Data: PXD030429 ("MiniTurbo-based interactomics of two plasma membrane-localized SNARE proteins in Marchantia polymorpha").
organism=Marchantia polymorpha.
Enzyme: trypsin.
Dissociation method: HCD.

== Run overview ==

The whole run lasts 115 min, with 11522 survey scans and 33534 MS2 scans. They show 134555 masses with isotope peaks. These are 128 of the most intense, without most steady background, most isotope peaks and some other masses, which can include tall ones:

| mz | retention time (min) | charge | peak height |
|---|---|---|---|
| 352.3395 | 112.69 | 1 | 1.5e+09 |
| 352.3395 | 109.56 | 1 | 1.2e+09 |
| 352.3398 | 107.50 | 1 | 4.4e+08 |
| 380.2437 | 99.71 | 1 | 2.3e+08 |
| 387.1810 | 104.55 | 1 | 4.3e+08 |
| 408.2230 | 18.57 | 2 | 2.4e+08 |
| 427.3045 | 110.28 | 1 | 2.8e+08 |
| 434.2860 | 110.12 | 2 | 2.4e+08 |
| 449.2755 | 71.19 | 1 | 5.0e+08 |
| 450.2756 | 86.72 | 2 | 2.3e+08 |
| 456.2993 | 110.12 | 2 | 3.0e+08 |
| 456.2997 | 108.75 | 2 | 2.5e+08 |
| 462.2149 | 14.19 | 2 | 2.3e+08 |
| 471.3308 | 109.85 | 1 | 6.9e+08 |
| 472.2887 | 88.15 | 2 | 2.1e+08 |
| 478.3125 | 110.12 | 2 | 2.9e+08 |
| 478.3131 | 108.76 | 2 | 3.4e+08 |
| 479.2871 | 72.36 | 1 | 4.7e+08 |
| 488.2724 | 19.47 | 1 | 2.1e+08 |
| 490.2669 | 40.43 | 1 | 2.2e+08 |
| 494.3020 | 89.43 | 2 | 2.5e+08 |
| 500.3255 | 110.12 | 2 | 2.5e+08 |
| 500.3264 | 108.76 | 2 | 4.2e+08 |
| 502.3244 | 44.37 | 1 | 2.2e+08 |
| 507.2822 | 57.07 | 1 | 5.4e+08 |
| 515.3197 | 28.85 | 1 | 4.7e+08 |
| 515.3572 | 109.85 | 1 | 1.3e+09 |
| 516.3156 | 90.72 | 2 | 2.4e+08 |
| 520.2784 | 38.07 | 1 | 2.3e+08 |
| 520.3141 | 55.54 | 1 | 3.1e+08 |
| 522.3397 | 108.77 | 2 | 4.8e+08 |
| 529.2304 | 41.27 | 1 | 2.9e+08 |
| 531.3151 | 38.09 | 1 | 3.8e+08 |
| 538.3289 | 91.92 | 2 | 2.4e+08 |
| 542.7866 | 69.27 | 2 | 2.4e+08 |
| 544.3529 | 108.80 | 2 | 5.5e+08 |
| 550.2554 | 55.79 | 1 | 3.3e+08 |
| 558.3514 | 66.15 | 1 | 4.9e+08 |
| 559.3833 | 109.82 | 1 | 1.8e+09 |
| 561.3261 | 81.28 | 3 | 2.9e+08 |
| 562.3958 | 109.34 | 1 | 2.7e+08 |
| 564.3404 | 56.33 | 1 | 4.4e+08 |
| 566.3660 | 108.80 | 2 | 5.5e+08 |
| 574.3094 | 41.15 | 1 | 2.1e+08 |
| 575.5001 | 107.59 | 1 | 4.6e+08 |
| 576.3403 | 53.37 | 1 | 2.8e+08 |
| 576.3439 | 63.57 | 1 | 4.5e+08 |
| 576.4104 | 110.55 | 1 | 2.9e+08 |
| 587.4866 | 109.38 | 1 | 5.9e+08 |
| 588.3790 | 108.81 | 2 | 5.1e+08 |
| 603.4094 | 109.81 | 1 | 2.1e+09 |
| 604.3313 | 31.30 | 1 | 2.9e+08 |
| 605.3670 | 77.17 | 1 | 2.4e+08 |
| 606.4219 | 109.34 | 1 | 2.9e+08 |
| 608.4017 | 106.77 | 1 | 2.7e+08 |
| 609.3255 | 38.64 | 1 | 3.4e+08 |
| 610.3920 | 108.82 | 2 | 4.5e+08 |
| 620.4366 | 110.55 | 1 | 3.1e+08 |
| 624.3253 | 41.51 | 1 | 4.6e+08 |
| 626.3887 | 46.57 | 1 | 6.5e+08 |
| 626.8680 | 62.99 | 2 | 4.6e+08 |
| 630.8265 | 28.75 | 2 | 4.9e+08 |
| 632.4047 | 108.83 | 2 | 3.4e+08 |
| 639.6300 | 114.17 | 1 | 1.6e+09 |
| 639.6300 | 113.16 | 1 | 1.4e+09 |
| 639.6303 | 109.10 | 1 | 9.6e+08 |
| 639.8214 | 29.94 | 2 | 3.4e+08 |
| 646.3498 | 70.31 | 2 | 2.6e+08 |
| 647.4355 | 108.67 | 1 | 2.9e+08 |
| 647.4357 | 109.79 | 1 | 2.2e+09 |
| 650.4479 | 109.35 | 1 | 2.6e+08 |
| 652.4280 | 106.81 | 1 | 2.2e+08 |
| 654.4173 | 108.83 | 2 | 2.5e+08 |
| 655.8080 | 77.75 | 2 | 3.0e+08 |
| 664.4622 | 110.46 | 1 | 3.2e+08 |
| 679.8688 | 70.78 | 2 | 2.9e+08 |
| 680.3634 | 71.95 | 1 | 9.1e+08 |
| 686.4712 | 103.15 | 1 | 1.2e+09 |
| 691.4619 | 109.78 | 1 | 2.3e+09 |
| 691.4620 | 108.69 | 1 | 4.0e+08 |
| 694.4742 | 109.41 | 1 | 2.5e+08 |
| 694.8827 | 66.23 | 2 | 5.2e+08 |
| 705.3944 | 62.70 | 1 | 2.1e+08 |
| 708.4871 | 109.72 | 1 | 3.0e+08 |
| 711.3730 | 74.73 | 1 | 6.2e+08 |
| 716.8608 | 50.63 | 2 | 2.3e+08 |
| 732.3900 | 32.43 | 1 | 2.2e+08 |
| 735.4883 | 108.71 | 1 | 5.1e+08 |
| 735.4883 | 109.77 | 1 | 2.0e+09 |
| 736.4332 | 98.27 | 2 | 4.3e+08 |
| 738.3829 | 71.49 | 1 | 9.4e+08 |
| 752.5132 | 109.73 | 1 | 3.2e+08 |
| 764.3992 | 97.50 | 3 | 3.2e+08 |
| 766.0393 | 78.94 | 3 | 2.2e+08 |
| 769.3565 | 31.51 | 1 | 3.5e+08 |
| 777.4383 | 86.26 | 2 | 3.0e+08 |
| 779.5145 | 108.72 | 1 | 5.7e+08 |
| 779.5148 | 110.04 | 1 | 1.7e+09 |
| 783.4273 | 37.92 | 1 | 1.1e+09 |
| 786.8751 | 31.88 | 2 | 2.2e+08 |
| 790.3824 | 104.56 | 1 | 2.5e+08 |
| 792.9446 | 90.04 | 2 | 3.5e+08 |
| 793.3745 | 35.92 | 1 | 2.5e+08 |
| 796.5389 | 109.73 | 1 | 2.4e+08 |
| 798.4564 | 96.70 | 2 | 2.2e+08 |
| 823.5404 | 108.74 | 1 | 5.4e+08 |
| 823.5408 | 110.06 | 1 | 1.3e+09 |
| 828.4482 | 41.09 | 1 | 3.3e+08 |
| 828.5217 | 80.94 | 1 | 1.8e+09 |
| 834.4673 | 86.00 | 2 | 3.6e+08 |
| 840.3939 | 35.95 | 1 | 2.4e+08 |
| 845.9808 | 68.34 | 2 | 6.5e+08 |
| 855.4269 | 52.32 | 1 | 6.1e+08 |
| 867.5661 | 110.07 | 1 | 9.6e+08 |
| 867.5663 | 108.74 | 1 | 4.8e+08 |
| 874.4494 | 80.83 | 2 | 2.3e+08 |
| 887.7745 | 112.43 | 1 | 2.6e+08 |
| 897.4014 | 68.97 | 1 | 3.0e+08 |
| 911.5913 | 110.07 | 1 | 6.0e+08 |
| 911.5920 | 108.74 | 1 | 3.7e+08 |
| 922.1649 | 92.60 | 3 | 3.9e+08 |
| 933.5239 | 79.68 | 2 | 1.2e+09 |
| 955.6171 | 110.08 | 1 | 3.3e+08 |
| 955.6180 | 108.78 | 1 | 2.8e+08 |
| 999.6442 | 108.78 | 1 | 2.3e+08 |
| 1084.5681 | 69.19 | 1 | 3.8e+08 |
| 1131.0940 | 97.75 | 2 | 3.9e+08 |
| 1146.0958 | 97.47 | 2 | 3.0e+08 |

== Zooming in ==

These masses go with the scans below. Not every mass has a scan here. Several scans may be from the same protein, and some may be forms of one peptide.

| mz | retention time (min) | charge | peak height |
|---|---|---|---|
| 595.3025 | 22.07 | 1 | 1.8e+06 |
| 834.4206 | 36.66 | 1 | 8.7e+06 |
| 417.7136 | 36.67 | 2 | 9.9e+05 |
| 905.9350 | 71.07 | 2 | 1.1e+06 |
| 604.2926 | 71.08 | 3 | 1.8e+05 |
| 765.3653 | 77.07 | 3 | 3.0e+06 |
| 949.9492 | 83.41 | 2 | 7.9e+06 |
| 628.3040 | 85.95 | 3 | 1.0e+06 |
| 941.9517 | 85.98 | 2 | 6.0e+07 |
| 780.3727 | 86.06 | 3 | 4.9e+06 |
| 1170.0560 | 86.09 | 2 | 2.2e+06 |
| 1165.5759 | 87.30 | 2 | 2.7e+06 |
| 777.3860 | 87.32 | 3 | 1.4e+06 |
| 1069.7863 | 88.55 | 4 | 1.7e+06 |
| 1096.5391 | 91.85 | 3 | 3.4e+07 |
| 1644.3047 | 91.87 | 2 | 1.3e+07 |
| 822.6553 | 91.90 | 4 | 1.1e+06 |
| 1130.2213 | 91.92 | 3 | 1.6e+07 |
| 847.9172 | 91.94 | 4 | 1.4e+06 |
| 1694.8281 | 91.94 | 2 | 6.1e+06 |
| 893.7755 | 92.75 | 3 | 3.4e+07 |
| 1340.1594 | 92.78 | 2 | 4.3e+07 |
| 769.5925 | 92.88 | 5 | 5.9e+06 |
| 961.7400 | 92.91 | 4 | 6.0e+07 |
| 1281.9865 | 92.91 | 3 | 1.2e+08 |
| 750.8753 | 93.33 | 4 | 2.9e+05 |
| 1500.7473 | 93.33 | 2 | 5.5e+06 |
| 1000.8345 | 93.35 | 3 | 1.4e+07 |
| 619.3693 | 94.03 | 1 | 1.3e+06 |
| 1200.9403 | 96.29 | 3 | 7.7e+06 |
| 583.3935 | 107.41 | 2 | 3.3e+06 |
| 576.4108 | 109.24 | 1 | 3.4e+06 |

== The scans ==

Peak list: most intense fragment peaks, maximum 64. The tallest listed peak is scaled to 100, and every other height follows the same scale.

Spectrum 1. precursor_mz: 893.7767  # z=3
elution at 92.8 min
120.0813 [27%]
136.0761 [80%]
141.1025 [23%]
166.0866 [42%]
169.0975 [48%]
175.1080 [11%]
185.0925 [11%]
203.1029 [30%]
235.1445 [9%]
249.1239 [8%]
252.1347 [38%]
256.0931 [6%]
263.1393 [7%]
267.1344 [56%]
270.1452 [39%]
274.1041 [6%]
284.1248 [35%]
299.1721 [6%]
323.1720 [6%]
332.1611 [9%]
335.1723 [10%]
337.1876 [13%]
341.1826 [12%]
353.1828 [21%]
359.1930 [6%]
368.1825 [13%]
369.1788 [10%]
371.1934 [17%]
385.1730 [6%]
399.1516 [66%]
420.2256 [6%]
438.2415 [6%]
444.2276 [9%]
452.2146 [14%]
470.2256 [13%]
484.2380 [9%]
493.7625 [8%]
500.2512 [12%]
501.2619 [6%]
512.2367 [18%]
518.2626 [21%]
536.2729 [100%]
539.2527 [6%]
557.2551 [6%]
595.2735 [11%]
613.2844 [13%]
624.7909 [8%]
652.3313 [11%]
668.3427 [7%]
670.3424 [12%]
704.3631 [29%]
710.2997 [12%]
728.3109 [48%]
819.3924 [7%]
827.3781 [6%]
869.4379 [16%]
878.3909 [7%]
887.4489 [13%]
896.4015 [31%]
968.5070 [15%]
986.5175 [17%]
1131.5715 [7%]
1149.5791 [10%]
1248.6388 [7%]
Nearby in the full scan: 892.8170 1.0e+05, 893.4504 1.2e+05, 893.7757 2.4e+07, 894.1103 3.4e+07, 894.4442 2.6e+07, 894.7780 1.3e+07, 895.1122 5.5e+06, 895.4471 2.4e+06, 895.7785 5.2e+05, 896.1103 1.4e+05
Likeliest peptide: EGSITSIQAVYVPADDLTDPAPATTF
Confidence in the match: 90%
Marked peaks: y1 +F at 166.0866 | y2 +T at 267.1344 | y3 +T at 368.1825 | y5 +PA at 536.2729 | y7 +PA at 704.3631 | y8 +D at 819.3924 | b3 +EGS at 274.1041 | b9 at 887.4489 | b10 +V at 986.5175 | b11 +Y at 1149.5791 | b12 +V at 1248.6388 | y2-H2O at 249.1239 | y5-H2O at 518.2626 | b3-H2O at 256.0931 | b4-H2O at 369.1788 | b5-H2O at 470.2256 | b6-H2O at 557.2551 | b7-H2O at 670.3424 | b9-H2O at 869.4379 | b10-H2O at 968.5070 | b11-H2O at 1131.5715 | internal-PA-CO at 141.1025 | internal-PA at 169.0975 | internal-TT-CO at 175.1080 | internal-TT-H2O at 185.0925 | internal-TT at 203.1029 | internal-VY-CO at 235.1445 | internal-PAT-H2O at 252.1347 | internal-VY at 263.1393 | internal-PAT at 270.1452 | internal-PAD at 284.1248 | internal-QAV at 299.1721 | internal-PAPA at 337.1876 | internal-APAT at 341.1826 | internal-GSIT at 359.1930 | internal-PATT at 371.1934 | internal-TDPA at 385.1730 | internal-PADD at 399.1516 | internal-PADDL at 512.2367 | internal-PADDLT at 613.2844 | immonium F at 120.0813 | immonium Y at 136.0761

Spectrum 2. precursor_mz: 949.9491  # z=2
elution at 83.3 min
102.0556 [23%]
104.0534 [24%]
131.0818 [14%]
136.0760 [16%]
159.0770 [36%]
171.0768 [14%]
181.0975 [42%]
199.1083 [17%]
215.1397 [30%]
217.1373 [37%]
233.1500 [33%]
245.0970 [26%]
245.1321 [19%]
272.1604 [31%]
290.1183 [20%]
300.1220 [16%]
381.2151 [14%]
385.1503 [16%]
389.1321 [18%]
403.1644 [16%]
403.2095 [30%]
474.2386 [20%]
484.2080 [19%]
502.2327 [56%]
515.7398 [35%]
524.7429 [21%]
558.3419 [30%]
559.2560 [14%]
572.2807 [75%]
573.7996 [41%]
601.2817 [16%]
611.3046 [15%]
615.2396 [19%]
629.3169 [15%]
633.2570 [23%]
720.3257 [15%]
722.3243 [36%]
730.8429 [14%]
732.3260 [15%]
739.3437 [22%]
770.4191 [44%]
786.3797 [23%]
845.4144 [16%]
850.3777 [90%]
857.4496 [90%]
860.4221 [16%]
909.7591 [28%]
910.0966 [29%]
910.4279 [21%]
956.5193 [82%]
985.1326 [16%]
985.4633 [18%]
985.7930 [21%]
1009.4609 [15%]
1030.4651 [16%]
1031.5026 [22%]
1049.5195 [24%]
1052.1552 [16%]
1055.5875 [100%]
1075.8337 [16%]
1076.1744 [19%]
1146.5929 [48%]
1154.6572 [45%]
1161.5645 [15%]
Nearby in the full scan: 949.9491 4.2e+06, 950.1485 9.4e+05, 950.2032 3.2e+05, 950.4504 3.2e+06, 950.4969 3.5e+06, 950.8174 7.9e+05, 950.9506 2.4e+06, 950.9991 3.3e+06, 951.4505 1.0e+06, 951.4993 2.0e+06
Likeliest peptide: M[Oxidation]PSAVGYQPTLSTEMGTL
Confidence in the match: 90%
Marked peaks: y2 +TL at 233.1500 | y10 at 1049.5195 | b2 +M[Oxidation]P at 245.0970 | b4 +SA at 403.1644 | b5 +V at 502.2327 | b6 +G at 559.2560 | b7 +Y at 722.3243 | b8 +Q at 850.3777 | b11 +PTL at 1161.5645 | y2-H2O at 215.1397 | y3-H2O at 272.1604 | y7-H2O at 720.3257 | y10-H2O at 1031.5026 | b2-CH4SO at 181.0975 | b4-H2O at 385.1503 | b8-CH4SO at 786.3797 | b10-H2O at 1030.4651 | a5 at 474.2386 | internal-MGT at 290.1183 | internal-PTLSTE at 629.3169 | immonium E at 102.0556 | immonium M at 104.0534 | immonium Y at 136.0760

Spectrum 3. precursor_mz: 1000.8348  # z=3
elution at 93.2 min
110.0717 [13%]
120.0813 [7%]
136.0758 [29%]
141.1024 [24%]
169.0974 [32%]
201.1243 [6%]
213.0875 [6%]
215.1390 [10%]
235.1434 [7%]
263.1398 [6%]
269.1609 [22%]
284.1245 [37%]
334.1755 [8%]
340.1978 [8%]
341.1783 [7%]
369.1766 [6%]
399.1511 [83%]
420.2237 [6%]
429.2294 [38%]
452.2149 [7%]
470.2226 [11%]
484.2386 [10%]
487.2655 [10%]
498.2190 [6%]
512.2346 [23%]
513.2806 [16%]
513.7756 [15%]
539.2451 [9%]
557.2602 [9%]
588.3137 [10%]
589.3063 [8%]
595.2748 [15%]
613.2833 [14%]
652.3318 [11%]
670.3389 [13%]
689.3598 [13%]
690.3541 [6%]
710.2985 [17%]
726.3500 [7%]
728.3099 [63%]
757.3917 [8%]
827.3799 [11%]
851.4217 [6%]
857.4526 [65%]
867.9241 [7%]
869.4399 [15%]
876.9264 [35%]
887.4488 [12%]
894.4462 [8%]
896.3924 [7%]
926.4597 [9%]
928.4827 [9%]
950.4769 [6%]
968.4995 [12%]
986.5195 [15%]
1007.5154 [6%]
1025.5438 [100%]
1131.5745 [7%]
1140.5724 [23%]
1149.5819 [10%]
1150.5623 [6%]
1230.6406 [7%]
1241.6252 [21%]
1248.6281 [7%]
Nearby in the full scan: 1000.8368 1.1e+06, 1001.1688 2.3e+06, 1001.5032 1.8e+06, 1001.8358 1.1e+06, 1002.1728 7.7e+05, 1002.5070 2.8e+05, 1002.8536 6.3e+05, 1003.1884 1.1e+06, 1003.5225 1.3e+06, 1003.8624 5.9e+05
Compared with scan 1, the neutral mass is about 321.17 Da heavier. Recurring here: scan 1's b9, b10 and b11. Shifted by that mass: that scan's y1 to 487.2655 (y4 here), y2 to 588.3137 (y5 here), y3 to 689.3598 (y6 here), y5 to 857.4526 (y8 here), y7 to 1025.5438 (y10 here).
Likeliest peptide: EGSITSIQAVYVPADDLTDPAPATTFAHL
Confidence in the match: 99%
Marked peaks: y2 +HL at 269.1609 | y3 +A at 340.1978 | y4 +F at 487.2655 | y5 +T at 588.3137 | y6 +T at 689.3598 | y8 +PA at 857.4526 | y8²⁺ at 429.2294 | y9 +A at 928.4827 | y10 +P at 1025.5438 | y10²⁺ at 513.2806 | y11 +D at 1140.5724 | y12 +T at 1241.6252 | y17²⁺ at 876.9264 | y18²⁺ +V at 926.4597 | b9 at 887.4488 | b10 +V at 986.5195 | b11 +Y at 1149.5819 | y8-H2O²⁺ at 420.2237 | y17-H2O²⁺ at 867.9241 | b4-H2O at 369.1766 | b5-H2O at 470.2226 | b6-H2O at 557.2602 | b7-H2O at 670.3389 | b9-H2O at 869.4399 | b10-H2O at 968.4995 | b11-H2O at 1131.5745 | b12-H2O at 1230.6406 | internal-PA-CO at 141.1024 | internal-PA at 169.0974 | internal-SI at 201.1243 | internal-DP at 213.0875 | internal-IT at 215.1390 | internal-VY-CO at 235.1434 | internal-VY at 263.1398 | internal-PAD at 284.1245 | internal-AVY at 334.1755 | internal-PADD at 399.1511 | internal-PADDL at 512.2346 | internal-PADDLT at 613.2833 | immonium H at 110.0717 | immonium F at 120.0813 | immonium Y at 136.0758

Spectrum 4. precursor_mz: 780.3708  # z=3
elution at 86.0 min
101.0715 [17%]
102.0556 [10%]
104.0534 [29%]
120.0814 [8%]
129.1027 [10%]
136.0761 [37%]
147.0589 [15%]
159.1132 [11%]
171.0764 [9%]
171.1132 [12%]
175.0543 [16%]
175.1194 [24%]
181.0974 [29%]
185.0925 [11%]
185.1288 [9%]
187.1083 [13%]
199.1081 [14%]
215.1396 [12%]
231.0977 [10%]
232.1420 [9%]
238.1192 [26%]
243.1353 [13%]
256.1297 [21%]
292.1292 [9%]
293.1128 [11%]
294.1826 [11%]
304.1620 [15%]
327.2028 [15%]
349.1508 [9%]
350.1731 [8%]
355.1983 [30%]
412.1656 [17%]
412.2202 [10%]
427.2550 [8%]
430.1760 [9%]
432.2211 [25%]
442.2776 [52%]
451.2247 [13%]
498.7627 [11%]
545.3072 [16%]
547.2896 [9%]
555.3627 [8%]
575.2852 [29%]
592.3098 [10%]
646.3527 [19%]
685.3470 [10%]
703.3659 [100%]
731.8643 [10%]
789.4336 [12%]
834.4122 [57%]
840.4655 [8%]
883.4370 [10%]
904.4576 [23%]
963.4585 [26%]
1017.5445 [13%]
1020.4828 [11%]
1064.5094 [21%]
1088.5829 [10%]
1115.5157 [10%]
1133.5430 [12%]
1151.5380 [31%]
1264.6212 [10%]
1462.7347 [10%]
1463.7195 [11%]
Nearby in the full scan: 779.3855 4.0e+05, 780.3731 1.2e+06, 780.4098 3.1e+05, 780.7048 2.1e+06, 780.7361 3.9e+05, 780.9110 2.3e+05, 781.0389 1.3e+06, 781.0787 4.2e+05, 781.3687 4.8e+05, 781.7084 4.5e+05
Likeliest peptide: [Carbamyl]-MPSAVGYQPTLSTEMGTLQER
Confidence in the match: 90%
Marked peaks: y1 +R at 175.1194 | y2 +E at 304.1620 | y3 +Q at 432.2211 | y4 +L at 545.3072 | y5 +T at 646.3527 | y7 +MG at 834.4122 | y8 +E at 963.4585 | y9 +T at 1064.5094 | y10 +S at 1151.5380 | y11 +L at 1264.6212 | y13 +PT at 1462.7347 | y13²⁺ at 731.8643 | b1 +[Carbamyl]-M at 175.0543 | b4 +PSA at 430.1760 | b4-H2O at 412.1656 | a1 at 147.0589 | internal-AV at 171.1132 | internal-PT-H2O at 181.0974 | internal-PS at 185.0925 | internal-PT at 199.1081 | internal-TL at 215.1396 | internal-TE at 231.0977 | internal-PSA-H2O at 238.1192 | internal-PSA at 256.1297 | internal-YQ at 292.1292 | internal-GYQ at 349.1508 | internal-PSAV at 355.1983 | internal-PSAVG at 412.2202 | internal-PSAVGY at 575.2852 | immonium Q at 101.0715 | immonium E at 102.0556 | immonium M at 104.0534 | immonium Y at 136.0761

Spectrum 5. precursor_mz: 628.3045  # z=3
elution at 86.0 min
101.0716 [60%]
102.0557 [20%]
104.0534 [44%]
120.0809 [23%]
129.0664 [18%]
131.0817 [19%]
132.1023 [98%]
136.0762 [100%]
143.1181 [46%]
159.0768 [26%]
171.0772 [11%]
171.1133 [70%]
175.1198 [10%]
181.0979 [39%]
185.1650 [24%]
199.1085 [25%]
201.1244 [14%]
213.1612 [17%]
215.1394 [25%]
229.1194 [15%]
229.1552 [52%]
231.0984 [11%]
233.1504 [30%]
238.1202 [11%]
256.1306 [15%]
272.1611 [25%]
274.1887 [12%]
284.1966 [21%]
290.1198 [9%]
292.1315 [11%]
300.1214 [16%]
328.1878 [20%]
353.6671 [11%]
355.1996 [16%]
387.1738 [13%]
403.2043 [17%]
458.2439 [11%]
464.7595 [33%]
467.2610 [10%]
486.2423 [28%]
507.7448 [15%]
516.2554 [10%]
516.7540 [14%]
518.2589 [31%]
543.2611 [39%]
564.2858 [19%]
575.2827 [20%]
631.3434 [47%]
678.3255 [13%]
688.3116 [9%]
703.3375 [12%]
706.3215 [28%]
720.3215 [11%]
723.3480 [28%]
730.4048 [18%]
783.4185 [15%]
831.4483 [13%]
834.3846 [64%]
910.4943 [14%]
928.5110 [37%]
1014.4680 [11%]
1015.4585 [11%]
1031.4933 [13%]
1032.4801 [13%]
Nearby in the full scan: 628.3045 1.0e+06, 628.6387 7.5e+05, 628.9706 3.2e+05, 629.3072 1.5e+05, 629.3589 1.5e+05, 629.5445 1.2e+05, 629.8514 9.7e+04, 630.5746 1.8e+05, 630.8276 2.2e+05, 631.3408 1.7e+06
Relative to scan 2, this peptide measures about 15.99 Da lighter. The peaks in common include scan 2's y2. Moved by the same mass: scan 2's b4 to 387.1738, b5 to 486.2423, b6 to 543.2611, b7 to 706.3215, b8 to 834.3846.
Likeliest peptide: MPSAVGYQPTLSTEMGTL
Confidence in the match: 90%
Marked peaks: y1 +L at 132.1023 | y2 +T at 233.1504 | b4 at 387.1738 | b5 +V at 486.2423 | b6 +G at 543.2611 | b7 +Y at 706.3215 | b8 +Q at 834.3846 | b10 +PT at 1032.4801 | y2-H2O at 215.1394 | y3-H2O at 272.1611 | y4-H2O at 403.2043 | y7-H2O at 720.3215 | y10-H2O at 1031.4933 | b7-H2O at 688.3116 | b10-H2O at 1014.4680 | b10-NH3 at 1015.4585 | a5 at 458.2439 | a7 at 678.3255 | internal-PSA-H2O at 238.1202 | internal-PSA at 256.1306 | internal-MGT at 290.1198 | internal-PSAV at 355.1996 | internal-PSAVGY at 575.2827 | immonium Q at 101.0716 | immonium E at 102.0557 | immonium M at 104.0534 | immonium Y at 136.0762

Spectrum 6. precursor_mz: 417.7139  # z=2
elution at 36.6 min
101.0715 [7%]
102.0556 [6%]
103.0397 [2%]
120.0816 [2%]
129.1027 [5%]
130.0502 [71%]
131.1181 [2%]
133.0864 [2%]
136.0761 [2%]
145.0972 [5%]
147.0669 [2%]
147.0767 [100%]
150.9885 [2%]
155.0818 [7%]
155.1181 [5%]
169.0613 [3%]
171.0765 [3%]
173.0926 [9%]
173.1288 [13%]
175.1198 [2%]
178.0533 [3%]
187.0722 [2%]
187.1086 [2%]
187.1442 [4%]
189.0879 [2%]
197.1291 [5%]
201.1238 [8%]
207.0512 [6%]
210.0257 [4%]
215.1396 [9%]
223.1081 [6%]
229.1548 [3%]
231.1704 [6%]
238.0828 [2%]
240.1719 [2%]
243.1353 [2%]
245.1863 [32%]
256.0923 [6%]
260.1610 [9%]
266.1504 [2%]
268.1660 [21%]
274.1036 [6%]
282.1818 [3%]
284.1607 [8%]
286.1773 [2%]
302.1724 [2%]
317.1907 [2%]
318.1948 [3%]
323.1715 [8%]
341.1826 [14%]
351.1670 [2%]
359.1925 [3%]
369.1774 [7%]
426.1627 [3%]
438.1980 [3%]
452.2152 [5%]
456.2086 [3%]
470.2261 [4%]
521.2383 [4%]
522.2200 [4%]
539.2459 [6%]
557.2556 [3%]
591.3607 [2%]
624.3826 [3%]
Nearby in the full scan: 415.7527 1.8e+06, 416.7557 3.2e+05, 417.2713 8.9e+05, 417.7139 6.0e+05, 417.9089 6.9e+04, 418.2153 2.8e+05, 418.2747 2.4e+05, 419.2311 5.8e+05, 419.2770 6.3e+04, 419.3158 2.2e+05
Likeliest peptide: EGSITSIQ
Confidence in the match: 90%
Marked peaks: y1 +Q at 147.0767 | y2 +I at 260.1610 | b2 +EG at 187.0722 | b3 +S at 274.1036 | y1-NH3 at 130.0502 | y2-NH3 at 243.1353 | b2-H2O at 169.0613 | b3-H2O at 256.0923 | b4-H2O at 369.1774 | b5-H2O at 470.2261 | b6-H2O at 557.2556 | a1 at 102.0556 | internal-TS-H2O at 171.0765 | internal-SI-CO at 173.1288 | internal-IT-CO at 187.1442 | internal-TS at 189.0879 | internal-IT-H2O at 197.1291 | internal-SI at 201.1238 | internal-IT at 215.1396 | internal-SIT-H2O at 284.1607 | internal-SIT at 302.1724 | internal-GSIT at 359.1925 | immonium Q at 101.0715

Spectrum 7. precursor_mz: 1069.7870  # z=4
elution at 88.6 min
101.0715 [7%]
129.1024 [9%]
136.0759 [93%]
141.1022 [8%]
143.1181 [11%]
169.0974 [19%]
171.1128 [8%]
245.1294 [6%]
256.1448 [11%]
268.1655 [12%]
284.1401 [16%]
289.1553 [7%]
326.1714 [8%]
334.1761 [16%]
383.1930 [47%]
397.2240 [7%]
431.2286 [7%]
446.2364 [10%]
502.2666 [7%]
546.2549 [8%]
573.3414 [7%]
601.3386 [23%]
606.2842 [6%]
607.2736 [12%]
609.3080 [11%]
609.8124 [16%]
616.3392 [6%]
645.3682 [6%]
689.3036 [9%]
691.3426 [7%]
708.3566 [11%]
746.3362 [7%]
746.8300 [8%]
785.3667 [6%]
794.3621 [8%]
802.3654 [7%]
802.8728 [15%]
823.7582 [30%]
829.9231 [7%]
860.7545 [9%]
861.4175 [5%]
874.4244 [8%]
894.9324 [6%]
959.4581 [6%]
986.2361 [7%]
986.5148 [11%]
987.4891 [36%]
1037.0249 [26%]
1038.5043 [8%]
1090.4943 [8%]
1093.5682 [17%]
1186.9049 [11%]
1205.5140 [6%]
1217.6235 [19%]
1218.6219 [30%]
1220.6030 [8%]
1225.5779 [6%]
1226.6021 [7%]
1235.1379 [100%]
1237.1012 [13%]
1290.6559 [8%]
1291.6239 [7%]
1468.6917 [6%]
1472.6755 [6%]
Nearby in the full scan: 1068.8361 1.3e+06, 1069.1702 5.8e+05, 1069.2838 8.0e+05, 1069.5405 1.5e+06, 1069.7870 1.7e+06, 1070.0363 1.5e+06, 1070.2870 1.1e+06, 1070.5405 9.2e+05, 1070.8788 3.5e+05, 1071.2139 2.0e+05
Likeliest peptide: GIYPAVDPLDSTSTM[Oxidation]LQPWIVGEEHYETAQGVKQTLQR via the M+2 peak
Confidence in the match: 90%
Marked peaks: y5 at 645.3682 | y17²⁺ at 987.4891 | y18²⁺ +V at 1037.0249 | y19²⁺ +I at 1093.5682 | y21²⁺ +PW at 1235.1379 | y21³⁺ at 823.7582 | b2 +GI at 171.1128 | b3 +Y at 334.1761 | b4 +P at 431.2286 | b5 +A at 502.2666 | b6 +V at 601.3386 | y21-NH3²⁺ at 1226.6021 | y22-NH3²⁺ at 1290.6559 | a2 at 143.1181 | a6 at 573.3414 | internal-PA-CO at 141.1022 | internal-PA at 169.0974 | internal-PW-CO at 256.1448 | internal-PAV at 268.1655 | internal-PW at 284.1401 | internal-DPL at 326.1714 | internal-PAVD at 383.1930 | internal-PWI at 397.2240 | immonium Q at 101.0715 | immonium Y at 136.0759

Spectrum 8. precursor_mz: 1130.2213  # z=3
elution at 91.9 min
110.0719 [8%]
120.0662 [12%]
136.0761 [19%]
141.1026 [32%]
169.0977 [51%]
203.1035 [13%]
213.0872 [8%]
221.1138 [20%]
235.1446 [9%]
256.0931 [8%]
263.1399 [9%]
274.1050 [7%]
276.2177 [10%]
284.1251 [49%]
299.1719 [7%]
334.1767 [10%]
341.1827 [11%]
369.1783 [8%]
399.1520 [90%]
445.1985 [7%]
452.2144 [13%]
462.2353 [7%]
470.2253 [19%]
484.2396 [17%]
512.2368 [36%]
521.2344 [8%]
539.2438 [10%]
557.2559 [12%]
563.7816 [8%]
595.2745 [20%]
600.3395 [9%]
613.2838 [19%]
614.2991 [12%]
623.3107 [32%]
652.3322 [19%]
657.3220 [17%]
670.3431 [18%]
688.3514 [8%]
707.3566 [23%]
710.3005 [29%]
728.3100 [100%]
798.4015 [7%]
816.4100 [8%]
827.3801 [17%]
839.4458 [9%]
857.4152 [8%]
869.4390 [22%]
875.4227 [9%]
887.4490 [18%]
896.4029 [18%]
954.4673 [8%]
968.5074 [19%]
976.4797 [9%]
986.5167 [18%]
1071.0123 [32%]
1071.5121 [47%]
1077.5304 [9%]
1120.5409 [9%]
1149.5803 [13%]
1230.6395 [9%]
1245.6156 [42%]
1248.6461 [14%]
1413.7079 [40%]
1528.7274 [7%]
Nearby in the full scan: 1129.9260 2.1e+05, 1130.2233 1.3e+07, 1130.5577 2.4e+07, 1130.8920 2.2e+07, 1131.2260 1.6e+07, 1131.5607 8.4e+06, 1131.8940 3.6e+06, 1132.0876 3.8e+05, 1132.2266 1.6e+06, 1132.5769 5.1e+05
Relative to scan 3, the neutral mass is about 388.16 Da heavier. Recurring here: scan 3's b9, b10 and b11. Moved by the same mass: scan 3's y2 to 657.3220 (y6 here), y4 to 875.4227 (y8 here), y5 to 976.4797 (y9 here), y6 to 1077.5304 (y10 here), y8 to 1245.6156 (y12 here).
Likeliest peptide: EGSITSIQAVYVPADDLTDPAPATTFAHLDATT
Confidence in the match: 99%
Marked peaks: y1 +T at 120.0662 | y2 +T at 221.1138 | y6 at 657.3220 | y8 +FA at 875.4227 | y9 +T at 976.4797 | y10 +T at 1077.5304 | y12 +PA at 1245.6156 | y12²⁺ at 623.3107 | y14 +PA at 1413.7079 | y14²⁺ at 707.3566 | y15 +D at 1528.7274 | y21²⁺ at 1071.0123 | y22²⁺ +V at 1120.5409 | b3 +EGS at 274.1050 | b7 at 688.3514 | b8 +Q at 816.4100 | b9 +A at 887.4490 | b10 +V at 986.5167 | b11 +Y at 1149.5803 | b12 +V at 1248.6461 | y2-H2O at 203.1035 | y8-H2O at 857.4152 | y12-H2O²⁺ at 614.2991 | b3-H2O at 256.0931 | b4-H2O at 369.1783 | b5-H2O at 470.2253 | b6-H2O at 557.2559 | b7-H2O at 670.3431 | b8-H2O at 798.4015 | b9-H2O at 869.4390 | b10-H2O at 968.5074 | b12-H2O at 1230.6395 | internal-PA-CO at 141.1026 | internal-PA at 169.0977 | internal-DP at 213.0872 | internal-VY-CO at 235.1446 | internal-VY at 263.1399 | internal-PAD at 284.1251 | internal-QAV at 299.1719 | internal-AVY at 334.1767 | internal-APAT at 341.1827 | internal-PADD at 399.1520 | internal-QAVY at 462.2353 | internal-PADDL at 512.2368 | internal-PADDLT at 613.2838 | immonium H at 110.0719 | immonium Y at 136.0761 | y21²⁺ 13C at 1071.5121

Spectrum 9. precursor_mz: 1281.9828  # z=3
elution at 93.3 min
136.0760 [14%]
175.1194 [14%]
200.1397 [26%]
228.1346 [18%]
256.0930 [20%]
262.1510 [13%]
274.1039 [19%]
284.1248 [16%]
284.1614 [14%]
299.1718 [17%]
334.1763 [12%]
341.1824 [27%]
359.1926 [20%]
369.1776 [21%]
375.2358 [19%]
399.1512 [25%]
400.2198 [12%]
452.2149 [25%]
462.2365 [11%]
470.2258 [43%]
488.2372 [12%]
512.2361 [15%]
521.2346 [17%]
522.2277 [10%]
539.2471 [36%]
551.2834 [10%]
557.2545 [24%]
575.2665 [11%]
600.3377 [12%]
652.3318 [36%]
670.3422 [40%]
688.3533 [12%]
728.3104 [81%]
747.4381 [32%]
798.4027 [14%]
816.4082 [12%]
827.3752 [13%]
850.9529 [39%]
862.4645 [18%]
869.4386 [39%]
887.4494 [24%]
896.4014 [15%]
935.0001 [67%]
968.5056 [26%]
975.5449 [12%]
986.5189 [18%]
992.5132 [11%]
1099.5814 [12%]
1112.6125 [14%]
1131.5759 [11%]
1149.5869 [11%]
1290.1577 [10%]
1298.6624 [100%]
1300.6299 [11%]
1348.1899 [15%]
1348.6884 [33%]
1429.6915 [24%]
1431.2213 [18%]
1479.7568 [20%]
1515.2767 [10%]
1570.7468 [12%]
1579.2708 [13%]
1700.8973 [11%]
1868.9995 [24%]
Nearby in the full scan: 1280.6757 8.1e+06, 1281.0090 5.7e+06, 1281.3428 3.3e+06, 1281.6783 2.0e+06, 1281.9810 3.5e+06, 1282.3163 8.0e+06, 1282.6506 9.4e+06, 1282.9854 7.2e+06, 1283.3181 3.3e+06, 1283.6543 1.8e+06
Compared with scan 8, this peptide measures about 455.28 Da heavier. Shared peaks include that scan's b3, b7, b8, b9, b10 and b11. Moved by the same mass, divided by the ion's charge: scan 8's y6 to 1112.6125 (y10 here), y12 to 1700.8973 (y16 here), y12²⁺ to 850.9529 (y16²⁺ here), y14 to 1868.9995 (y18 here), y14²⁺ to 935.0001 (y18²⁺ here).
Likeliest peptide: EGSITSIQAVYVPADDLTDPAPATTFAHLDATTVLSR
Confidence in the match: 99%
Marked peaks: y1 +R at 175.1194 | y2 +S at 262.1510 | y3 +L at 375.2358 | y7 at 747.4381 | y8 +D at 862.4645 | y9 +L at 975.5449 | y10 +H at 1112.6125 | y16 at 1700.8973 | y16²⁺ at 850.9529 | y18 +PA at 1868.9995 | y18²⁺ at 935.0001 | y19²⁺ +D at 992.5132 | y21²⁺ +LT at 1099.5814 | y25²⁺ at 1298.6624 | y26²⁺ +V at 1348.1899 | b3 +EGS at 274.1039 | b5 +IT at 488.2372 | b6 +S at 575.2665 | b7 +I at 688.3533 | b8 +Q at 816.4082 | b9 +A at 887.4494 | b10 +V at 986.5189 | b11 +Y at 1149.5869 | b3-H2O at 256.0930 | b4-H2O at 369.1776 | b5-H2O at 470.2258 | b6-H2O at 557.2545 | b7-H2O at 670.3422 | b8-H2O at 798.4027 | b9-H2O at 869.4386 | b10-H2O at 968.5056 | b11-H2O at 1131.5759 | internal-PAD at 284.1248 | internal-QAV at 299.1718 | internal-AVY at 334.1763 | internal-APAT at 341.1824 | internal-GSIT at 359.1926 | internal-PADD at 399.1512 | internal-SIQA at 400.2198 | internal-QAVY at 462.2365 | internal-PADDL at 512.2361 | immonium Y at 136.0760 | y26²⁺ 13C at 1348.6884

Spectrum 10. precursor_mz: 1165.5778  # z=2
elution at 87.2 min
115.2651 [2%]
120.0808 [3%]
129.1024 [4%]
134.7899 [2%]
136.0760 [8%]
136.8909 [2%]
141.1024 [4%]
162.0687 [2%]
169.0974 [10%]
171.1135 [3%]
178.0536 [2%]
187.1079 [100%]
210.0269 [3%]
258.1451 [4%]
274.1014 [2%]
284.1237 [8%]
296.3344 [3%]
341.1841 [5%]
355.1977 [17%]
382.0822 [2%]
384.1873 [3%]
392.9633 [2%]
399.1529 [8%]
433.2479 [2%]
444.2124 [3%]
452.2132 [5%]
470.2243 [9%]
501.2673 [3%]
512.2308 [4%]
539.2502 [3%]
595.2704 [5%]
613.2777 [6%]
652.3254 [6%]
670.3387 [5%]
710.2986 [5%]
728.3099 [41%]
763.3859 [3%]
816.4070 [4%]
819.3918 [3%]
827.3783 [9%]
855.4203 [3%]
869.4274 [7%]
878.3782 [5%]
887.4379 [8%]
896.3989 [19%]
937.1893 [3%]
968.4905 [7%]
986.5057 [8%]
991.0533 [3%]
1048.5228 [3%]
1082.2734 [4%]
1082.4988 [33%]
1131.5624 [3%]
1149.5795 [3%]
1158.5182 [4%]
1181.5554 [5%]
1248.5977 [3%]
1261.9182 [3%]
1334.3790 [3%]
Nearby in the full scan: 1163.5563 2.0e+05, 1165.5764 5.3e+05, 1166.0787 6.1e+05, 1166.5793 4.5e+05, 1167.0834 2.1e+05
Relative to scan 1, this peptide measures about 349.17 Da lighter. Shared peaks include scan 1's b3, b9, b10 and b11. Shifted by that mass: that scan's y5 to 187.1079 (y2 here), y7 to 355.1977 (y4 here), y8 to 470.2243 (y5 here).
Likeliest peptide: EGSITSIQAVYVPADDLTDPAPA
Confidence in the match: 90%
Marked peaks: y2 +PA at 187.1079 | y3 +A at 258.1451 | y4 +P at 355.1977 | y5 +D at 470.2243 | y11 at 1082.4988 | y12 +V at 1181.5554 | b3 +EGS at 274.1014 | b8 at 816.4070 | b9 +A at 887.4379 | b10 +V at 986.5057 | b11 +Y at 1149.5795 | y2-H2O at 169.0974 | y5-H2O at 452.2132 | y9-H2O at 896.3989 | b7-H2O at 670.3387 | b9-H2O at 869.4274 | b10-H2O at 968.4905 | b11-H2O at 1131.5624 | internal-AV at 171.1135 | internal-PAD at 284.1237 | internal-PADD at 399.1529 | internal-PADDL at 512.2308 | internal-PADDLT at 613.2777 | immonium Y at 136.0760

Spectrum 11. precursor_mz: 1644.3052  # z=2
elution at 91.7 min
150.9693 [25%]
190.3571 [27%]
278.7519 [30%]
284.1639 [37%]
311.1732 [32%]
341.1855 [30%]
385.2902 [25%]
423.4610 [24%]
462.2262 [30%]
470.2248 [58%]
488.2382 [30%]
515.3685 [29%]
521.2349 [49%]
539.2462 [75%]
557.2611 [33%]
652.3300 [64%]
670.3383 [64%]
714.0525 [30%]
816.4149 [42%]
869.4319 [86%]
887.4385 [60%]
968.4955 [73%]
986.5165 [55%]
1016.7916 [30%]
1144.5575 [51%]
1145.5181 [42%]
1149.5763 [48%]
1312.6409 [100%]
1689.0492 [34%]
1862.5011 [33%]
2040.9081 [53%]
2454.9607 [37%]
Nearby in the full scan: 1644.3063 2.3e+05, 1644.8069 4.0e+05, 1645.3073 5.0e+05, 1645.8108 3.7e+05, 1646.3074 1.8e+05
Compared with scan 8, the neutral mass is about 101.05 Da lighter. The peaks in common include that scan's b8, b9, b10 and b11. Shifted by that mass: that scan's y12 to 1144.5575 (y11 here), y14 to 1312.6409 (y13 here).
Likeliest peptide: EGSITSIQAVYVPADDLTDPAPATTFAHLDAT
Confidence in the match: 60%
Marked peaks: y11 at 1144.5575 | y13 +PA at 1312.6409 | b5 at 488.2382 | b8 +SIQ at 816.4149 | b9 +A at 887.4385 | b10 +V at 986.5165 | b11 +Y at 1149.5763 | b5-H2O at 470.2248 | b6-H2O at 557.2611 | b7-H2O at 670.3383 | b9-H2O at 869.4319 | b10-H2O at 968.4955

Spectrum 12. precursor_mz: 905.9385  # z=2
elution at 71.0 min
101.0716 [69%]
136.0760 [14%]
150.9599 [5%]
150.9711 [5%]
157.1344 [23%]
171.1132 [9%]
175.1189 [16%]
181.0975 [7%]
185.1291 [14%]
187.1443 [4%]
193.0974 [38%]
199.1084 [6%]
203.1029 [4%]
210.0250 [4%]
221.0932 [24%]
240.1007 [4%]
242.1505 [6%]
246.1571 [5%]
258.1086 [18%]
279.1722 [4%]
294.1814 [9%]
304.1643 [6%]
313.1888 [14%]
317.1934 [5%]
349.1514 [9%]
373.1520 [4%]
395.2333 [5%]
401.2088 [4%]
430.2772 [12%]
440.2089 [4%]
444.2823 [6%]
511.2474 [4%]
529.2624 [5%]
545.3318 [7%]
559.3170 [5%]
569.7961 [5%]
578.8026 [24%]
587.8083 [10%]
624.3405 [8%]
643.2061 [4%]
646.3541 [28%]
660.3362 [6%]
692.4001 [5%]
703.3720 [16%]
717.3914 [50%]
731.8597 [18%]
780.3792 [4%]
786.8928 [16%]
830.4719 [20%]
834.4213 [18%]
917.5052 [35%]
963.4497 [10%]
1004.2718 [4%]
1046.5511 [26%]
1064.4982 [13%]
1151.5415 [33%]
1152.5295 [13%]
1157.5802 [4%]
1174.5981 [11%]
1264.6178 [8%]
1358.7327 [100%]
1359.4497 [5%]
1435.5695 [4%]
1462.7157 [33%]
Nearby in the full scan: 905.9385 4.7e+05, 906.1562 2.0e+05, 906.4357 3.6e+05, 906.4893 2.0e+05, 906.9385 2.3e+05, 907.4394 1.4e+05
Against scan 4, this peptide measures about 528.23 Da lighter. The peaks in common include that scan's y5, y7, y8, y9, y10, y11, y13 and y13²⁺.
Likeliest peptide: GYQPTLSTEMGTLQER
Confidence in the match: 99%
Marked peaks: y1 +R at 175.1189 | y2 +E at 304.1643 | y5 +TLQ at 646.3541 | y6 +G at 703.3720 | y7 +M at 834.4213 | y8 +E at 963.4497 | y9 +T at 1064.4982 | y10 +S at 1151.5415 | y11 +L at 1264.6178 | y13 +PT at 1462.7157 | y13²⁺ at 731.8597 | b2 +GY at 221.0932 | b3 +Q at 349.1514 | b6 +PTL at 660.3362 | y14-H2O²⁺ at 786.8928 | a2 at 193.0974 | immonium Q at 101.0716 | immonium Y at 136.0760

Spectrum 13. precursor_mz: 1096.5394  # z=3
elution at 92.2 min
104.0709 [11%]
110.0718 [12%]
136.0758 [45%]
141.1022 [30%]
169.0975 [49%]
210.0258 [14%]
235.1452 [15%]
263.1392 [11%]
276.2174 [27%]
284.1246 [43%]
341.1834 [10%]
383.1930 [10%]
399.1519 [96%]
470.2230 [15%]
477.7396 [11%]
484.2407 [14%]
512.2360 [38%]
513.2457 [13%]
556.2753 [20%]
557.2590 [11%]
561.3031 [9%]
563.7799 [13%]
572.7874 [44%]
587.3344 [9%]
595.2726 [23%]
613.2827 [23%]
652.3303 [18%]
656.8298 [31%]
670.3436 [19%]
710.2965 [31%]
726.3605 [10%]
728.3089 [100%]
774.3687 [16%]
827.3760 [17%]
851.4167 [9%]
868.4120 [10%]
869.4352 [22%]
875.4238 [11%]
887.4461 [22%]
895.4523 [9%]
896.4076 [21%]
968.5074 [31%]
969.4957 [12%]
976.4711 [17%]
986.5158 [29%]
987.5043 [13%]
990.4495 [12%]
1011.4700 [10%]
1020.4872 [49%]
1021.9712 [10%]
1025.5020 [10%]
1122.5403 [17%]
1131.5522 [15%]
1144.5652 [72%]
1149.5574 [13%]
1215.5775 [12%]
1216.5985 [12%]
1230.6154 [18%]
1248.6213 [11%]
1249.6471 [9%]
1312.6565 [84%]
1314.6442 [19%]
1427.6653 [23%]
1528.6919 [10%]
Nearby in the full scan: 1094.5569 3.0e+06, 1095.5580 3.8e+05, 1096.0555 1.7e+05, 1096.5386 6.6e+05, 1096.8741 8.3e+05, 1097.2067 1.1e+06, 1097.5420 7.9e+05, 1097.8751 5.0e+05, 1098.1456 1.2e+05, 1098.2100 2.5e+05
Compared with scan 8, the neutral mass is about 101.05 Da lighter. Shared peaks include that scan's b9, b10 and b11. Shifted by that mass: scan 8's y6 to 556.2753 (y5 here), y8 to 774.3687 (y7 here), y9 to 875.4238 (y8 here), y10 to 976.4711 (y9 here), y12 to 1144.5652 (y11 here).
Likeliest peptide: EGSITSIQAVYVPADDLTDPAPATTFAHLDAT
Confidence in the match: 90%
Marked peaks: y5 at 556.2753 | y7 +FA at 774.3687 | y8 +T at 875.4238 | y9 +T at 976.4711 | y11 +PA at 1144.5652 | y11²⁺ at 572.7874 | y12 +A at 1215.5775 | y13 +P at 1312.6565 | y13²⁺ at 656.8298 | y14 +D at 1427.6653 | y20²⁺ at 1020.4872 | b9 at 887.4461 | b10 +V at 986.5158 | b11 +Y at 1149.5574 | y11-H2O²⁺ at 563.7799 | y20-H2O²⁺ at 1011.4700 | b5-H2O at 470.2230 | b6-H2O at 557.2590 | b7-H2O at 670.3436 | b9-H2O at 869.4352 | b10-H2O at 968.5074 | b10-NH3 at 969.4957 | b11-H2O at 1131.5522 | b12-H2O at 1230.6154 | internal-PA-CO at 141.1022 | internal-PA at 169.0975 | internal-VY-CO at 235.1452 | internal-VY at 263.1392 | internal-PAD at 284.1246 | internal-APAT at 341.1834 | internal-VPAD at 383.1930 | internal-PADD at 399.1519 | internal-PADDL at 512.2360 | internal-PADDLT at 613.2827 | immonium H at 110.0718 | immonium Y at 136.0758

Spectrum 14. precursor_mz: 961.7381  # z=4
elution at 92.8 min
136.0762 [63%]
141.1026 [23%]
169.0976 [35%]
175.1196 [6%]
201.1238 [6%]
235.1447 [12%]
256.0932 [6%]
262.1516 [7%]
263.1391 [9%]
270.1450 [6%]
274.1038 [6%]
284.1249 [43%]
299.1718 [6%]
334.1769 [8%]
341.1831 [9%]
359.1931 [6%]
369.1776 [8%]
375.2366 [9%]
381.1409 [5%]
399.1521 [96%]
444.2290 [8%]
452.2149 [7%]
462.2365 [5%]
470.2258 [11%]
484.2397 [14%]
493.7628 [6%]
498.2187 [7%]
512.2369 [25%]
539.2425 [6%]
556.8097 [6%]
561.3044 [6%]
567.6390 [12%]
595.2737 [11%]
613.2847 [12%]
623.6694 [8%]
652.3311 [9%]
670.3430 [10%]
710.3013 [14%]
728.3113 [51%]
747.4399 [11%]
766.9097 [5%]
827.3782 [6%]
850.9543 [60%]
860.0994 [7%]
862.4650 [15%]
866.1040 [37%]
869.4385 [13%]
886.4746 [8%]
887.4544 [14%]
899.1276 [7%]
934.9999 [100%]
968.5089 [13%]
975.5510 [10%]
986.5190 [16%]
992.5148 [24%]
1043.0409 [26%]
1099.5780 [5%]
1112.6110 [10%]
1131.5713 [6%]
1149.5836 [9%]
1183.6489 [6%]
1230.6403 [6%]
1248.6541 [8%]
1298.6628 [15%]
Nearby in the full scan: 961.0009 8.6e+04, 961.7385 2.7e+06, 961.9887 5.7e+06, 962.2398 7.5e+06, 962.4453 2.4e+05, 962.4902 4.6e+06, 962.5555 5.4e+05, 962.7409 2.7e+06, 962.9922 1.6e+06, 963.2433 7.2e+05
Same neutral mass as scan 9, in a different charge state and at about the same time. Recurring here: that scan's y8, y9, y10, y16²⁺, y18²⁺, y19²⁺, y21²⁺ and y25²⁺.
Likeliest peptide: EGSITSIQAVYVPADDLTDPAPATTFAHLDATTVLSR
Confidence in the match: 99%
Marked peaks: y1 +R at 175.1196 | y2 +S at 262.1516 | y3 +L at 375.2366 | y7 at 747.4399 | y8 +D at 862.4650 | y9 +L at 975.5510 | y10 +H at 1112.6110 | y10²⁺ at 556.8097 | y11 +A at 1183.6489 | y14²⁺ +TTF at 766.9097 | y16²⁺ +PA at 850.9543 | y16³⁺ at 567.6390 | y17²⁺ +A at 886.4746 | y18²⁺ +P at 934.9999 | y18³⁺ at 623.6694 | y19²⁺ +D at 992.5148 | y20²⁺ +T at 1043.0409 | y21²⁺ +L at 1099.5780 | y25²⁺ at 1298.6628 | y25³⁺ at 866.1040 | y26³⁺ +V at 899.1276 | b3 +EGS at 274.1038 | b9 at 887.4544 | b10 +V at 986.5190 | b11 +Y at 1149.5836 | b12 +V at 1248.6541 | b3-H2O at 256.0932 | b4-H2O at 369.1776 | b5-H2O at 470.2258 | b7-H2O at 670.3430 | b9-H2O at 869.4385 | b10-H2O at 968.5089 | b11-H2O at 1131.5713 | b12-H2O at 1230.6403 | internal-PA-CO at 141.1026 | internal-PA at 169.0976 | internal-SI at 201.1238 | internal-VY-CO at 235.1447 | internal-VY at 263.1391 | internal-PAT at 270.1450 | internal-PAD at 284.1249 | internal-QAV at 299.1718 | internal-AVY at 334.1769 | internal-APAT at 341.1831 | internal-GSIT at 359.1931 | internal-PADD at 399.1521 | internal-QAVY at 462.2365 | internal-PADDL at 512.2369 | internal-PADDLT at 613.2847 | immonium Y at 136.0762

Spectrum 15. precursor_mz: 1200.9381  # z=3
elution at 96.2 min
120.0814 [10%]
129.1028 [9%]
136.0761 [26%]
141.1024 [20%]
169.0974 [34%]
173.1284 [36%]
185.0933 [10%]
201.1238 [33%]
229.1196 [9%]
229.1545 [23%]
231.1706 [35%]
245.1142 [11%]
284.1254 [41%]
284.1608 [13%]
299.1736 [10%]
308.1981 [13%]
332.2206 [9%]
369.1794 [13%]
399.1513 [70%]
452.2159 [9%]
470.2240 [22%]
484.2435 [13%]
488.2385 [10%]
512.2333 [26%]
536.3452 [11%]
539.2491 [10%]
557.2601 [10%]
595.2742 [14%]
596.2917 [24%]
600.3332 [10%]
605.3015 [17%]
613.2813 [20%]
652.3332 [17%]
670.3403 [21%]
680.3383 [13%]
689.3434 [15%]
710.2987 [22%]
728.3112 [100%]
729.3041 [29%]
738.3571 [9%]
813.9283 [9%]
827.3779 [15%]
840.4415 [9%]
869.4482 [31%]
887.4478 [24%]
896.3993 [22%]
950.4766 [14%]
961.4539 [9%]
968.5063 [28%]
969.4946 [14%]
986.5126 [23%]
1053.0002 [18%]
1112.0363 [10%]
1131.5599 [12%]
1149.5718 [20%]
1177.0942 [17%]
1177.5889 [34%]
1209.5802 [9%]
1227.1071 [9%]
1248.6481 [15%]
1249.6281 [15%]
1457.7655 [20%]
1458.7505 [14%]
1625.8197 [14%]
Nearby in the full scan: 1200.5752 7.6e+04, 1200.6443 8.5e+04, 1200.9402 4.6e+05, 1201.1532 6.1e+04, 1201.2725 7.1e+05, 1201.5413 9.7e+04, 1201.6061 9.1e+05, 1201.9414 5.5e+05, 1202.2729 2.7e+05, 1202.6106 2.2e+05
Compared with scan 8, the neutral mass is about 212.15 Da heavier. Recurring here: scan 8's b9, b10, b11 and b12. Shifted by that mass, divided by the ion's charge: that scan's y1 to 332.2206 (y3 here), y12 to 1457.7655 (y14 here), y21²⁺ to 1177.0942 (y23²⁺ here).
Likeliest peptide: EGSITSIQAVYVPADDLTDPAPATTFAHLDATTVL
Confidence in the match: 60%
Marked peaks: y2 +VL at 231.1706 | y3 +T at 332.2206 | y14 at 1457.7655 | y23²⁺ at 1177.0942 | b5 at 488.2385 | b9 at 887.4478 | b10 +V at 986.5126 | b11 +Y at 1149.5718 | b12 +V at 1248.6481 | b4-H2O at 369.1794 | b5-H2O at 470.2240 | b6-H2O at 557.2601 | b7-H2O at 670.3403 | b9-H2O at 869.4482 | b10-H2O at 968.5063 | b10-NH3 at 969.4946 | b11-H2O at 1131.5599 | internal-PAD at 284.1254 | internal-QAV at 299.1736 | internal-PADD at 399.1513 | internal-PADDL at 512.2333 | internal-PADDLT at 613.2813 | immonium F at 120.0814 | immonium Y at 136.0761 | y23²⁺ 13C at 1177.5889

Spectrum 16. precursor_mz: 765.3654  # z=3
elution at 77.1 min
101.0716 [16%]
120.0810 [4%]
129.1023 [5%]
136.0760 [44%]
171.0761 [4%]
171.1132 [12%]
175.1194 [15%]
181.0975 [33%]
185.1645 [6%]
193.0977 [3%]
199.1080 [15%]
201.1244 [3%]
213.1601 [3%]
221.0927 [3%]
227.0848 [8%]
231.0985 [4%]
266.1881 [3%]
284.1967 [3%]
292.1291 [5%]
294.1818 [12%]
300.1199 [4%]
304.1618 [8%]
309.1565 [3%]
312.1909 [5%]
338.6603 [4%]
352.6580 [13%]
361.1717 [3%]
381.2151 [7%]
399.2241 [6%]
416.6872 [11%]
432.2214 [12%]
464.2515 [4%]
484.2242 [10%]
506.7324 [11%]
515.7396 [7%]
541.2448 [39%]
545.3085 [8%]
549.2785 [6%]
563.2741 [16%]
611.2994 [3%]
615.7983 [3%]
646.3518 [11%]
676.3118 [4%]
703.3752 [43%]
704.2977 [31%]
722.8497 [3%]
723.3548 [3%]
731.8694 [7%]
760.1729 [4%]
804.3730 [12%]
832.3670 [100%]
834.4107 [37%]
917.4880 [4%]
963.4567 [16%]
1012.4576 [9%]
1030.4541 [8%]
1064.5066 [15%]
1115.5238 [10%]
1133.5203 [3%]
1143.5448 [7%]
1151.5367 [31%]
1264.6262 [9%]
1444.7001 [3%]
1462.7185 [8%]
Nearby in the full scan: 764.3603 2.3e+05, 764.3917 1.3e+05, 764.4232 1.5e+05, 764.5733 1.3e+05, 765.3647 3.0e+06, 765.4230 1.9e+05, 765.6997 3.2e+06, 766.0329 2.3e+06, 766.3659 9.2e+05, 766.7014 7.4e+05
Relative to scan 4, this peptide measures about 45.02 Da lighter. Shared peaks include that scan's y5, y7, y8, y9, y10, y11, y13 and y13²⁺.
Likeliest peptide: M[Oxidation]PS[Dehydrated]AVGYQPTLSTEMGTLQER
Confidence in the match: 70%
Marked peaks: y1 +R at 175.1194 | y2 +E at 304.1618 | y3 +Q at 432.2214 | y4 +L at 545.3085 | y5 +T at 646.3518 | y6 +G at 703.3752 | y7 +M at 834.4107 | y8 +E at 963.4567 | y9 +T at 1064.5066 | y10 +S at 1151.5367 | y11 +L at 1264.6262 | y13 +PT at 1462.7185 | y13²⁺ at 731.8694 | b5 at 484.2242 | b6 +G at 541.2448 | b8 +YQ at 832.3670 | b11 +PTL at 1143.5448 | y10-H2O at 1133.5203 | y13-H2O at 1444.7001 | y13-NH3²⁺ at 723.3548 | b2-CH4SO at 181.0975 | b2-H2O at 227.0848 | b10-H2O at 1012.4576 | a8 at 804.3730 | internal-AV at 171.1132 | internal-GY-CO at 193.0977 | internal-PT at 199.1080 | internal-LS at 201.1244 | internal-GY at 221.0927 | internal-TE at 231.0985 | internal-YQ at 292.1291 | internal-PTL-H2O at 294.1818 | internal-PTL at 312.1909 | internal-PTLS at 399.2241 | immonium Q at 101.0716 | immonium Y at 136.0760

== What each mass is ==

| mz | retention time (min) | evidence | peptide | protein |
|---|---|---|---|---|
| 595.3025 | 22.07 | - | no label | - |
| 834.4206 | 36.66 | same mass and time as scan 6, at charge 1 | EGSITSIQ | atpB |
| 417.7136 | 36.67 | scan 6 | EGSITSIQ | atpB |
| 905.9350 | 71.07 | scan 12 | GYQPTLSTEMGTLQER | atpB |
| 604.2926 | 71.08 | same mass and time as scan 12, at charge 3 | GYQPTLSTEMGTLQER | atpB |
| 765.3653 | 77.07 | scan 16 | M[Oxidation]PS[Dehydrated]AVGYQPTLSTEMGTLQER (uncertain) | atpB, if the peptide is right |
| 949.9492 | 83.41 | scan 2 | M[Oxidation]PSAVGYQPTLSTEMGTL | atpB |
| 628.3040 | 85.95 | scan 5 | MPSAVGYQPTLSTEMGTL | atpB |
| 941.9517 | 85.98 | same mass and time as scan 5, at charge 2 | MPSAVGYQPTLSTEMGTL | atpB |
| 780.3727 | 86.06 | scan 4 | [Carbamyl]-MPSAVGYQPTLSTEMGTLQER | atpB |
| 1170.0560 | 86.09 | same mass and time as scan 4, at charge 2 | [Carbamyl]-MPSAVGYQPTLSTEMGTLQER | atpB |
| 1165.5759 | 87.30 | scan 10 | EGSITSIQAVYVPADDLTDPAPA | atpB |
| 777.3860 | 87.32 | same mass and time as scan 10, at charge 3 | EGSITSIQAVYVPADDLTDPAPA | atpB |
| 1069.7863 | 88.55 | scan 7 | GIYPAVDPLDSTSTM[Oxidation]LQPWIVGEEHYETAQGVKQTLQR via the M+2 peak | atpB |
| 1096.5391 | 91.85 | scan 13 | EGSITSIQAVYVPADDLTDPAPATTFAHLDAT | atpB |
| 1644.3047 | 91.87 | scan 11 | EGSITSIQAVYVPADDLTDPAPATTFAHLDAT (uncertain) | atpB, if the peptide is right |
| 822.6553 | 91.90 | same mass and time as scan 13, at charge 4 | EGSITSIQAVYVPADDLTDPAPATTFAHLDAT | atpB |
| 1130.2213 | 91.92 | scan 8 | EGSITSIQAVYVPADDLTDPAPATTFAHLDATT | atpB |
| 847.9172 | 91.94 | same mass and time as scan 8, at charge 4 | EGSITSIQAVYVPADDLTDPAPATTFAHLDATT | atpB |
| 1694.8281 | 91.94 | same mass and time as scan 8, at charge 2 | EGSITSIQAVYVPADDLTDPAPATTFAHLDATT | atpB |
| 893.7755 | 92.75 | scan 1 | EGSITSIQAVYVPADDLTDPAPATTF | atpB |
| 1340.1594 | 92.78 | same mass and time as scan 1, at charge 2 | EGSITSIQAVYVPADDLTDPAPATTF | atpB |
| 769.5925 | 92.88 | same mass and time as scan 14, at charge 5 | EGSITSIQAVYVPADDLTDPAPATTFAHLDATTVLSR | atpB |
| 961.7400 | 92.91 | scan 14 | EGSITSIQAVYVPADDLTDPAPATTFAHLDATTVLSR | atpB |
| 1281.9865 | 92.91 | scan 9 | EGSITSIQAVYVPADDLTDPAPATTFAHLDATTVLSR | atpB |
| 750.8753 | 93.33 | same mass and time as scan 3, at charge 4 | EGSITSIQAVYVPADDLTDPAPATTFAHL | atpB |
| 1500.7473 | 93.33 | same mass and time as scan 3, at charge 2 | EGSITSIQAVYVPADDLTDPAPATTFAHL | atpB |
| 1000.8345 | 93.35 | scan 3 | EGSITSIQAVYVPADDLTDPAPATTFAHL | atpB |
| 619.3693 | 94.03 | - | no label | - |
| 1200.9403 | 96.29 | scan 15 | EGSITSIQAVYVPADDLTDPAPATTFAHLDATTVL (uncertain) | atpB, if the peptide is right |
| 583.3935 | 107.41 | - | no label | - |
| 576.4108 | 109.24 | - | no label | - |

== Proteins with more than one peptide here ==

- Scans 1, 2, 3, 4, 5, 6, 7, 8, 9, 10, 12, 13 and 14: 11 peptides of ATP synthase subunit beta, chloroplastic (atpB, P06284). These scans cover residues 290-310, 316-352 and 358-395 of its 492 residues. Scans 11, 15 and 16 may belong here too.